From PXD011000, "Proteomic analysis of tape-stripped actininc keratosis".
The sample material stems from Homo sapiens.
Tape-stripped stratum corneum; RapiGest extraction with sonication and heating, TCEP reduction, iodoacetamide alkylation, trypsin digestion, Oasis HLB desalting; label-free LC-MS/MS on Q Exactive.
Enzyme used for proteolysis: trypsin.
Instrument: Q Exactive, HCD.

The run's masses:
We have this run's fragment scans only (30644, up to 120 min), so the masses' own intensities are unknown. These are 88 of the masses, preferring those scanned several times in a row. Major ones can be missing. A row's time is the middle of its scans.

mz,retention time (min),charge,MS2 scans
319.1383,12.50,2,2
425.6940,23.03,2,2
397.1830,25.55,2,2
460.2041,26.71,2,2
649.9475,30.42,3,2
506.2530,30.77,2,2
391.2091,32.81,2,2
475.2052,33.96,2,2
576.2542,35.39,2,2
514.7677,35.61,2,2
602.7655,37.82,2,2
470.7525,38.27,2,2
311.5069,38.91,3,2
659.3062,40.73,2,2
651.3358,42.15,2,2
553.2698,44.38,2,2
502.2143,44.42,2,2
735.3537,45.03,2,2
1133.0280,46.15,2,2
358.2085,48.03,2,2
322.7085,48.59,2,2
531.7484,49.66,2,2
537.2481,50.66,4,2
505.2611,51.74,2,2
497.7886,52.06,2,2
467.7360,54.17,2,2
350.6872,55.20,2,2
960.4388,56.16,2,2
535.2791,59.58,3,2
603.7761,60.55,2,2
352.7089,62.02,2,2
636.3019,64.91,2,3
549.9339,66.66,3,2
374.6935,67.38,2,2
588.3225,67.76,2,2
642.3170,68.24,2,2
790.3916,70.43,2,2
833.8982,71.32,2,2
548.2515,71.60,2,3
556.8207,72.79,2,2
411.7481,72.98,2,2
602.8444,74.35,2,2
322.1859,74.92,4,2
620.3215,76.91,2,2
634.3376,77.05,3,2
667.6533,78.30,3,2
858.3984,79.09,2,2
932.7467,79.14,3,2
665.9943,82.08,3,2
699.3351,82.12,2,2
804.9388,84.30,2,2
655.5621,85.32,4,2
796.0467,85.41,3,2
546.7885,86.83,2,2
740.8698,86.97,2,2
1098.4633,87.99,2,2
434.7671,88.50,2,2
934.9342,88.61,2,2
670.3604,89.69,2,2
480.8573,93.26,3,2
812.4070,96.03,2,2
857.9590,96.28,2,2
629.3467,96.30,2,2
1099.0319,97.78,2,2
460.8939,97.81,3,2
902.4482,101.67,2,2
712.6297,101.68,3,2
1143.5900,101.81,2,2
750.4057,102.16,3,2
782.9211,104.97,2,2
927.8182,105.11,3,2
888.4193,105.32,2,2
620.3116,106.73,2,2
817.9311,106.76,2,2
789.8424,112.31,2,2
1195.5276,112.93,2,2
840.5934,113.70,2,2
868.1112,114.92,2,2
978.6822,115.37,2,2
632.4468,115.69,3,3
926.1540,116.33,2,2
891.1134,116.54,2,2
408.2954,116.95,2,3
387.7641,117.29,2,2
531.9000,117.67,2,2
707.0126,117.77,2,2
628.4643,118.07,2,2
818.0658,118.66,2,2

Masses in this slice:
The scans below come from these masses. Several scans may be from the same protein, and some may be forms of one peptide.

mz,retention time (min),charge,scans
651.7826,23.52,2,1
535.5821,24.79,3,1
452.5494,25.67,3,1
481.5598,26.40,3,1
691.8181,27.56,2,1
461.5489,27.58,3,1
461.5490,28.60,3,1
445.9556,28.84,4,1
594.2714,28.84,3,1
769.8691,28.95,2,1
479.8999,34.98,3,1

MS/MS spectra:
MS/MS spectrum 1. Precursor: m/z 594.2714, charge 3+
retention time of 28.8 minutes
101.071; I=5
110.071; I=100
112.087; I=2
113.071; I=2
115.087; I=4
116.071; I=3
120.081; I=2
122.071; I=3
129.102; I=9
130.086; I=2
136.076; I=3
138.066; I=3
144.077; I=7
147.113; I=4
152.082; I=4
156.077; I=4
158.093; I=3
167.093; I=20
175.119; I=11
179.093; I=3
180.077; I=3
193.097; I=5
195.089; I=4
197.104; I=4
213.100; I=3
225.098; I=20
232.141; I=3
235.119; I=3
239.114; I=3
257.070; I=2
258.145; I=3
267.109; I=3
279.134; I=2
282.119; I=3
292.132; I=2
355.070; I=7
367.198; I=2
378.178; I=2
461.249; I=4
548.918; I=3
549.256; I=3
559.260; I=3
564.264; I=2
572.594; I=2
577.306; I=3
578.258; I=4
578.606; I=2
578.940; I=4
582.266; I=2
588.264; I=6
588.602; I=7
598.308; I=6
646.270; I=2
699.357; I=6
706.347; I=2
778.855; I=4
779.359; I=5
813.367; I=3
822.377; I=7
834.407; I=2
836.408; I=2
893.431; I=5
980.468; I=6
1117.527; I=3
Identified fragments: 101.071 (imm Q); 110.071 (imm H); 112.087 (imm R-NH3); 158.093 (y1-NH3); 167.093 (int. GH-CO); 175.119 (y1); 195.089 (int. GH); 197.104 (a2); 225.098 (b2); 239.114 (int. HT); 282.119 (b3); 461.249 (y4); 559.260 (y10++); 588.264 (precursor-H2O+++); 588.602 (precursor-NH3+++); 598.308 (y5); 646.270 (b7-H2O); 699.357 (y6); 778.855 (y15++); 779.359 (y15++ 13C); 813.367 (y16-H2O++); 822.377 (y16++); 836.408 (y7); 893.431 (y8); 980.468 (y9); 1117.527 (y10)
Peptide matches: {"HSGGSHTHSGHTHSQAR": "confident"}

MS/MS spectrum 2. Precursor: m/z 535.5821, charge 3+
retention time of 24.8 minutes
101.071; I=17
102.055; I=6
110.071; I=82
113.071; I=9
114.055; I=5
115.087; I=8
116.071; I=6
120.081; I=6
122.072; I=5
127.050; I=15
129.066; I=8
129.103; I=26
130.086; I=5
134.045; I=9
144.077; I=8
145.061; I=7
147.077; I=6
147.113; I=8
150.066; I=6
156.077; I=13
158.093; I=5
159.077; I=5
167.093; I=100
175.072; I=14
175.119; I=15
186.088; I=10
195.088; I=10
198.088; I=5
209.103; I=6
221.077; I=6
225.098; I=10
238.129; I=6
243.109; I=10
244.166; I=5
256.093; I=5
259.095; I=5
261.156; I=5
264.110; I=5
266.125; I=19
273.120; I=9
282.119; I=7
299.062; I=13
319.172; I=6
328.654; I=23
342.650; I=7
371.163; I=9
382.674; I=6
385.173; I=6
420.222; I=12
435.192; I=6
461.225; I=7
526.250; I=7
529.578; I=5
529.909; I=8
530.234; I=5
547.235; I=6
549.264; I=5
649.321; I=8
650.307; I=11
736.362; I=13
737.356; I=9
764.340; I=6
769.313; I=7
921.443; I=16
Identified fragments: 101.071 (imm Q); 110.071 (imm H); 127.050 (int. SG-H2O); 145.061 (int. SG); 158.093 (y1-NH3); 159.077 (int. TG); 167.093 (a1); 175.119 (y1); 186.088 (int. GQ); 195.088 (int. GH); 209.103 (int. AH); 225.098 (int. HS); 238.129 (a2); 264.110 (int. HSG-H2O); 266.125 (b2); 273.120 (int. GQS); 282.119 (int. HSG); 319.172 (y3); 342.650 (b6++); 371.163 (b7++); 385.173 (b3-H2O); 420.222 (y4); 435.192 (b8++); 461.225 (y9++); 529.578 (precursor-H2O+++); 529.909 (precursor-NH3+++); 547.235 (b5); 549.264 (y11-H2O++); 649.321 (y6); 736.362 (y7); 921.443 (y9)
Peptide matches: {"H[+57.0215]AHSGHGQSTQTGSR": "unlikely", "[+57.0215]-HAHSGHGQSTQTGSR": "unlikely", "HAH[+57.0215]SGHGQSTQTGSR": "unlikely"}
The peaks do not settle the modification site.

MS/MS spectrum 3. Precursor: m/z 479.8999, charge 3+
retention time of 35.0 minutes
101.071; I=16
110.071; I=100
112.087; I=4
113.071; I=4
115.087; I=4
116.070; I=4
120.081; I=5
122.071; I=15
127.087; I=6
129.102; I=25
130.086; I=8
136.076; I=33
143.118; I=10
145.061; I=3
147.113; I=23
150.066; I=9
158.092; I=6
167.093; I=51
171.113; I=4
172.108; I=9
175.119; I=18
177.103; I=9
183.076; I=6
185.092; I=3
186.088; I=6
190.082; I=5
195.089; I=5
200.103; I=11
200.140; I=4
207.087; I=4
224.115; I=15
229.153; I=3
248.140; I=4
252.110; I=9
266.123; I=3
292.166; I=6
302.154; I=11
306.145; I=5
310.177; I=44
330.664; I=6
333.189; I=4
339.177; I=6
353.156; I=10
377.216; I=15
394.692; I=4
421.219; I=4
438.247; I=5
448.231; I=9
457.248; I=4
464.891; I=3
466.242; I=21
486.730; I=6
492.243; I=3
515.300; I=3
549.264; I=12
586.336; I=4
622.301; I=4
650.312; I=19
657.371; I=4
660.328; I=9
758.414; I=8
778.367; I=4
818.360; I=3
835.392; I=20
Identified fragments: 101.071 (imm Q); 110.071 (imm H); 112.087 (imm R-NH3); 158.092 (y1-NH3); 167.093 (a1); 175.119 (y1); 186.088 (int. GQ); 195.089 (b1); 224.115 (a2); 252.110 (b2); 302.154 (b5++); 330.664 (b6++); 353.156 (b3); 377.216 (y3); 394.692 (b7++); 438.247 (a4); 448.231 (b4-H2O); 466.242 (b4); 486.730 (y9++); 492.243 (y4); 549.264 (y5); 622.301 (y12++); 650.312 (y6); 660.328 (b6); 778.367 (y7); 818.360 (y8-NH3); 835.392 (y8)
Peptide matches: {"[+57.0215]-HGTIHGQTGDTTR": "likely", "H[+57.0215]GTIHGQTGDTTR": "unlikely"}
The peaks do not settle the modification site.

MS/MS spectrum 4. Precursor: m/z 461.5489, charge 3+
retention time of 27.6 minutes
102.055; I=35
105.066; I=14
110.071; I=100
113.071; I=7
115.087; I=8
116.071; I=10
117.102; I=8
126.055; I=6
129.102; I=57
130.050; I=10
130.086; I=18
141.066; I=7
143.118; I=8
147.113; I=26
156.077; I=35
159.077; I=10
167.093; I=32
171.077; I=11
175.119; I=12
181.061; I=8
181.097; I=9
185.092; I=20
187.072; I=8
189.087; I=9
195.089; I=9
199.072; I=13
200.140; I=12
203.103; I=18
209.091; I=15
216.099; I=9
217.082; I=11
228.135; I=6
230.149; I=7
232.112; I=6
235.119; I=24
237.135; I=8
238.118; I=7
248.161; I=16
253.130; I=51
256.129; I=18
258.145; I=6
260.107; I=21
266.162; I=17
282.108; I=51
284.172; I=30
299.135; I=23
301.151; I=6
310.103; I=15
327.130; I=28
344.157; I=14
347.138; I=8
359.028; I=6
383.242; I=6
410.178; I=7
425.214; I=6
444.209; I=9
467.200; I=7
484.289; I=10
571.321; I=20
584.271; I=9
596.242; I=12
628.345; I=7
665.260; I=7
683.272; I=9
Identified fragments: 102.055 (imm E); 110.071 (imm H); 129.102 (y1-H2O); 130.086 (y1-NH3); 147.113 (y1); 199.072 (b2-NH3); 216.099 (b2); 266.162 (y2-H2O); 284.172 (y2); 383.242 (y3); 410.178 (b3); 425.214 (int. STVH); 467.200 (b4); 484.289 (y4); 571.321 (y5); 584.271 (y10++); 596.242 (b5); 665.260 (b6-H2O); 683.272 (b6)
Peptide matches: {"SQH[+57.0215]GESESTVHK": "likely"}

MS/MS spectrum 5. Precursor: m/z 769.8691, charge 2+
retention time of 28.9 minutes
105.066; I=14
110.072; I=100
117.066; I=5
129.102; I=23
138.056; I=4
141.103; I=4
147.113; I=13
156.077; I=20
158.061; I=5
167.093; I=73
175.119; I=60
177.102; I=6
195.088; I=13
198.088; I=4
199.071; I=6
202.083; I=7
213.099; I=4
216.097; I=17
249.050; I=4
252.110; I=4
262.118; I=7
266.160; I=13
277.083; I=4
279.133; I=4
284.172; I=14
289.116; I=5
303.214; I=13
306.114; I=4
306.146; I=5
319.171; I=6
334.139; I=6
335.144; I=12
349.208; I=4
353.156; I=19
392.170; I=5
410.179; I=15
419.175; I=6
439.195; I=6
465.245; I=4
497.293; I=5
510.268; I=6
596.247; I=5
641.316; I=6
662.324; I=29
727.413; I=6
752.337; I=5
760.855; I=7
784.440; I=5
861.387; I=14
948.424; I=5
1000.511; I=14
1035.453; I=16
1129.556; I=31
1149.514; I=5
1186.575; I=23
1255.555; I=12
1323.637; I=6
Identified fragments: 110.072 (imm H); 167.093 (int. HG-CO); 175.119 (y1); 195.088 (int. HG); 198.088 (b2-H2O); 199.071 (b2-NH3); 216.097 (b2); 303.214 (y2); 335.144 (b3-H2O); 353.156 (b3); 392.170 (b4-H2O); 410.179 (b4); 497.293 (y3); 662.324 (y11++); 760.855 (precursor-H2O++); 784.440 (y6); 1000.511 (y8); 1129.556 (y9); 1186.575 (y10); 1323.637 (y11)
Peptide matches: {"SQHGESESTVH[+57.0215]KR": "likely"}

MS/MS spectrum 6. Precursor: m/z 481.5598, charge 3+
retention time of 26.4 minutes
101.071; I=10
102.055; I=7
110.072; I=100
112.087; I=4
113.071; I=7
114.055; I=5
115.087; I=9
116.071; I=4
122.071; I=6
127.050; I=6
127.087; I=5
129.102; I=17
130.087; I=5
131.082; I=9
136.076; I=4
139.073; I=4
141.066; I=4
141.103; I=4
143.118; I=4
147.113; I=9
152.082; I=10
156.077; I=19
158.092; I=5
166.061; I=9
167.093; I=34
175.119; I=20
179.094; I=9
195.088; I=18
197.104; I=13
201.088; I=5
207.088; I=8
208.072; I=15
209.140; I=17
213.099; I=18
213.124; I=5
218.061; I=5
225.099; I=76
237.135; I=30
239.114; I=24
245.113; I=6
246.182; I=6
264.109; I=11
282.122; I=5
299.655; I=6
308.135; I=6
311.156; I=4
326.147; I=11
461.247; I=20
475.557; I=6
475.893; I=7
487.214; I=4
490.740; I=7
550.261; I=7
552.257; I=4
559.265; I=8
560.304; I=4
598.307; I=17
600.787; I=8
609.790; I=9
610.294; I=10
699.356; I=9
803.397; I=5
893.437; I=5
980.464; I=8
Against scan 1, this peptide measures about 338.13 Da lighter. Shared peaks include scan 1's y1, y4, y5, y6, y8, y9 and y10++. Moved by the same mass, divided by the ion's charge: scan 1's y15++ to 609.790 (y11++ here).
Identified fragments: 101.071 (imm Q); 110.072 (imm H); 112.087 (imm R-NH3); 158.092 (y1-NH3); 167.093 (int. GH-CO); 175.119 (y1); 195.088 (int. GH); 197.104 (a2); 207.088 (b2-H2O); 225.099 (b2); 239.114 (int. HT); 264.109 (int. HSG-H2O); 282.122 (int. HSG); 299.655 (y5++); 308.135 (b3-H2O); 326.147 (b3); 461.247 (y4); 475.557 (precursor-H2O+++); 475.893 (precursor-NH3+++); 490.740 (y9++); 550.261 (y10-H2O++); 559.265 (y10++); 598.307 (y5); 600.787 (y11-H2O++); 609.790 (y11++); 610.294 (y11++ 13C); 699.356 (y6); 893.437 (y8); 980.464 (y9)
Peptide matches: {"SHTHSGHTHSQAR": "confident"}

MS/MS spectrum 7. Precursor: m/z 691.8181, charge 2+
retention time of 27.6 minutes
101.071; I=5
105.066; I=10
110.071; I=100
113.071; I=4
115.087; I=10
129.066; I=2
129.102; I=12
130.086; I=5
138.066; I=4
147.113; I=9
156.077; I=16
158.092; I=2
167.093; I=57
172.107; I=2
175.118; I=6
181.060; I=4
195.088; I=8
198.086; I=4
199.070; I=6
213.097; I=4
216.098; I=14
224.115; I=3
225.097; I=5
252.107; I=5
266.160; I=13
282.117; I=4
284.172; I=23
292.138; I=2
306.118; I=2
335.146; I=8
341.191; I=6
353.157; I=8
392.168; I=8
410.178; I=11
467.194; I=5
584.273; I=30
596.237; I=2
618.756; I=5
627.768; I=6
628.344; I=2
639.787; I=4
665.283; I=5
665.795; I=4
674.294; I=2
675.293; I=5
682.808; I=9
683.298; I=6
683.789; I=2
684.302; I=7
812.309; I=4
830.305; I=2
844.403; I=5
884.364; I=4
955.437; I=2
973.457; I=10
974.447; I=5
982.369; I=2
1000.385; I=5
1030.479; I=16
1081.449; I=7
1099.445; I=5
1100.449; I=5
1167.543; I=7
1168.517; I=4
Identified fragments: 101.071 (imm Q); 110.071 (imm H); 129.102 (y1-H2O); 130.086 (y1-NH3); 147.113 (y1); 167.093 (int. HG-CO); 195.088 (int. HG); 198.086 (b2-H2O); 199.070 (b2-NH3); 216.098 (b2); 266.160 (y2-H2O); 284.172 (y2); 335.146 (b3-H2O); 353.157 (b3); 392.168 (b4-H2O); 410.178 (b4); 584.273 (y10++); 639.787 (y11-NH3++); 682.808 (precursor-H2O++); 683.298 (precursor-NH3++); 812.309 (b7); 973.457 (y8); 1030.479 (y9); 1081.449 (b10-H2O); 1167.543 (y10)
Peptide matches: {"SQHGESE[+57.0215]STVHK": "possible", "SQHGE[+57.0215]SESTVHK": "unlikely"}
The peaks do not settle the modification site.

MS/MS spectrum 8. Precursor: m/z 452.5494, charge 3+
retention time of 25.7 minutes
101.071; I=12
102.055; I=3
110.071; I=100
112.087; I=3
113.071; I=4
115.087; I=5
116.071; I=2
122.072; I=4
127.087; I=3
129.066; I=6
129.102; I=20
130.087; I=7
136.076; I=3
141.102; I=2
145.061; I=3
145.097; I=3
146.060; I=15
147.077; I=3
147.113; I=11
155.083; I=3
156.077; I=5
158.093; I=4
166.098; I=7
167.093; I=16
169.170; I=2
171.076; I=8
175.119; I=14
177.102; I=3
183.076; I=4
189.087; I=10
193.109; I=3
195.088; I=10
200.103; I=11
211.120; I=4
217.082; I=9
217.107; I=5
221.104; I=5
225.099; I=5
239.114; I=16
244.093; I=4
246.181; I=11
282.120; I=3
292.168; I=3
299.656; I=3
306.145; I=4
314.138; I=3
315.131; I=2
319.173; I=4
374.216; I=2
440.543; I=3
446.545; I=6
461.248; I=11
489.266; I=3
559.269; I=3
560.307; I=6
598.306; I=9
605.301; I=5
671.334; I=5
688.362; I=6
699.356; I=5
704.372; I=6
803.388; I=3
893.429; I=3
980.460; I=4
Relative to scan 6, this peptide measures about 87.03 Da lighter. Recurring here: scan 6's y1, y4, y5, y5++, y6, y8, y9 and y10++. Shifted by that mass: scan 6's b3 to 239.114 (b2 here).
Identified fragments: 101.071 (imm Q); 110.071 (imm H); 112.087 (imm R-NH3); 145.061 (int. SG); 158.093 (y1-NH3); 167.093 (int. GH-CO); 175.119 (y1); 195.088 (int. GH); 200.103 (int. QA); 211.120 (a2); 221.104 (b2-H2O); 225.099 (int. HS); 239.114 (b2); 282.120 (int. HSG); 299.656 (y5++); 374.216 (y3); 446.545 (precursor-H2O+++); 461.248 (y4); 559.269 (y10++); 598.306 (y5); 699.356 (y6); 893.429 (y8); 980.460 (y9)
Peptide matches: {"HTHSGHTHSQAR": "confident"}

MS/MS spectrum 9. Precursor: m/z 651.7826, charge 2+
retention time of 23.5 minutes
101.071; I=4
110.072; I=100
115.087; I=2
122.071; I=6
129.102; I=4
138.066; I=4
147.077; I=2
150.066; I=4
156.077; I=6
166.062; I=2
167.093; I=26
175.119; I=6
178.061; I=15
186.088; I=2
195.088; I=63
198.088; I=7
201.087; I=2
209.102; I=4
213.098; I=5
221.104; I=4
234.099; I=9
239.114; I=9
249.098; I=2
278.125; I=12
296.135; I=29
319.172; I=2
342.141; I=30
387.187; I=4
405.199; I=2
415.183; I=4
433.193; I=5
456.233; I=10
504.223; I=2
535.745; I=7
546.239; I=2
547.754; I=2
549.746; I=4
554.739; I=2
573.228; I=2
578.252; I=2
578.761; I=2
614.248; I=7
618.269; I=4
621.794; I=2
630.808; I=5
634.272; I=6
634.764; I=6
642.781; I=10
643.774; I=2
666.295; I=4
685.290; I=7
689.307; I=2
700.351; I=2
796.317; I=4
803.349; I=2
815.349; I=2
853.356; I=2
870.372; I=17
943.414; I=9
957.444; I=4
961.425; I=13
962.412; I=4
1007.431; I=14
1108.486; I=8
Identified fragments: 101.071 (imm Q); 110.072 (imm H); 167.093 (a2); 186.088 (int. GQ); 195.088 (b2); 221.104 (int. HT-H2O); 239.114 (int. HT); 278.125 (b3-H2O); 296.135 (b3); 342.141 (y3); 405.199 (a4); 415.183 (b4-H2O); 433.193 (b4); 504.223 (y10++); 549.746 (b11++); 554.739 (y11++); 578.252 (b12++); 614.248 (y6); 618.269 (b6); 642.781 (precursor-H2O++); 685.290 (y7); 689.307 (b7); 796.317 (y8-NH3); 815.349 (b9-H2O); 853.356 (y9-NH3); 870.372 (y9); 943.414 (b10-H2O); 961.425 (b10); 1007.431 (y10); 1108.486 (y11)
Peptide matches: {"GHTHGQAGSQHGE": "confident"}

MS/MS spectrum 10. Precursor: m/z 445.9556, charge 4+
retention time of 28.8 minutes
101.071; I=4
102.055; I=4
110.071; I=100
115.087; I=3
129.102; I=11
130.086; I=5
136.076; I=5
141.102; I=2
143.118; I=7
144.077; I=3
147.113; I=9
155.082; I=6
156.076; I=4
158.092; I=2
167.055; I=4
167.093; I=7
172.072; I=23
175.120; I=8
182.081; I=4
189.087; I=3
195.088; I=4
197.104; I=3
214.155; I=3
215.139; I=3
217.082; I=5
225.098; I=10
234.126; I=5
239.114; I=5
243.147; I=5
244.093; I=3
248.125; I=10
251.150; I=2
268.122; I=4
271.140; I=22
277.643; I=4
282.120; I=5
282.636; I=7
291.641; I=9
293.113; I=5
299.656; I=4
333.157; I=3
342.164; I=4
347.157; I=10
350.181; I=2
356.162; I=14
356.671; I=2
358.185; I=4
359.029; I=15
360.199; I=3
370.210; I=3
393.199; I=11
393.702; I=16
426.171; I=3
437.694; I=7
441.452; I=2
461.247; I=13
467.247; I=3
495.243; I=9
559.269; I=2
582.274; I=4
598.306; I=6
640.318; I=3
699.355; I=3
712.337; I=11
The same neutral mass as scan 1, in a different charge state and at about the same time. Shared peaks include scan 1's b2, b3, y1, y4, y5, y6 and y10++.
Identified fragments: 101.071 (imm Q); 110.071 (imm H); 158.092 (y1-NH3); 175.120 (y1); 197.104 (a2); 225.098 (b2); 282.120 (b3); 299.656 (y5++); 350.181 (y6++); 426.171 (b5); 441.452 (precursor-H2O++++); 461.247 (y4); 559.269 (y10++); 598.306 (y5); 699.355 (y6)
Peptide matches: {"HSGGSHTHSGHTHSQAR": "confident"}

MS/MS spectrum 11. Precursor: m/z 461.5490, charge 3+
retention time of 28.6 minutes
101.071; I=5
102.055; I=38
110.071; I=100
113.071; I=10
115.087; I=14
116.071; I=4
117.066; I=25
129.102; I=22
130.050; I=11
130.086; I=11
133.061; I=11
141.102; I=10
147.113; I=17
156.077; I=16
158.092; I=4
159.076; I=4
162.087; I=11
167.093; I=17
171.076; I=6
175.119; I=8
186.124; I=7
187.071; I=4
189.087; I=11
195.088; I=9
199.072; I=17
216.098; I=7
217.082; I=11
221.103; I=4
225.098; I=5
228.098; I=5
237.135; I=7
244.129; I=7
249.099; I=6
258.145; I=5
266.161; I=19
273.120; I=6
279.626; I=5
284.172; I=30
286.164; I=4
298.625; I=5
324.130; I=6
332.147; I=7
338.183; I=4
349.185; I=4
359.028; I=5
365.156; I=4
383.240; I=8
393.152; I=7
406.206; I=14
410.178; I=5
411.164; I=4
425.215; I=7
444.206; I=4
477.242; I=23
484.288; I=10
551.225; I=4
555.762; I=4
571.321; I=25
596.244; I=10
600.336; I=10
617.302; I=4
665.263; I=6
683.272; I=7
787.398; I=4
Identified fragments: 101.071 (imm Q); 102.055 (imm E); 110.071 (imm H); 117.066 (a1); 129.102 (y1-H2O); 130.086 (y1-NH3); 147.113 (y1); 159.076 (int. GE-CO); 167.093 (int. HG-CO); 171.076 (int. ST-H2O); 187.071 (int. GE); 189.087 (int. ST); 195.088 (int. HG); 199.072 (int. ES-H2O); 217.082 (int. ES); 225.098 (b4-H2O++); 237.135 (int. VH); 266.161 (y2-H2O); 273.120 (b2); 284.172 (y2); 286.164 (y5++); 298.625 (b5++); 324.130 (int. HGE); 338.183 (int. TVH); 383.240 (y3); 393.152 (b3-NH3); 410.178 (b3); 411.164 (int. HGES); 425.215 (int. STVH); 484.288 (y4); 555.762 (y10++); 571.321 (y5); 596.244 (b5); 665.263 (b6-H2O); 683.272 (b6); 787.398 (y7)
Peptide matches: {"[+57.0215]-SQHGESESTVHK": "possible", "SQH[+57.0215]GESESTVHK": "unlikely"}
The peaks do not settle the modification site.

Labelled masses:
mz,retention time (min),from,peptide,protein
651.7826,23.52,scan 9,GHTHGQAGSQHGE,FLG2
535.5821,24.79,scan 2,H[+57.0215]AHSGHGQSTQTGSR (only a guess),"FLG2, if the peptide is right"
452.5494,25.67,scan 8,HTHSGHTHSQAR,FLG2
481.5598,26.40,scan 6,SHTHSGHTHSQAR,FLG2
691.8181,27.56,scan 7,SQHGESE[+57.0215]STVHK (only a guess),"FLG2, if the peptide is right"
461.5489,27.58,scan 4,SQH[+57.0215]GESESTVHK (uncertain),"FLG2, if the peptide is right"
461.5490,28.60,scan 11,[+57.0215]-SQHGESESTVHK (uncertain),"FLG2, if the peptide is right"
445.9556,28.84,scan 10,HSGGSHTHSGHTHSQAR,FLG2
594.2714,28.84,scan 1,HSGGSHTHSGHTHSQAR,FLG2
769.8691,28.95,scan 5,SQHGESESTVH[+57.0215]KR (uncertain),"FLG2, if the peptide is right"
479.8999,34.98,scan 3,[+57.0215]-HGTIHGQTGDTTR (site uncertain),FLG2

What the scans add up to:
- Scans 1, 3, 6, 8, 9 and 10: 5 peptides of Filaggrin-2 (FLG2, Q5D862). These scans cover residues 1767-1779, 1823-1835 and 1889-1905 of its 2391 residues. Scans 2, 4, 5, 7 and 11 may belong here too.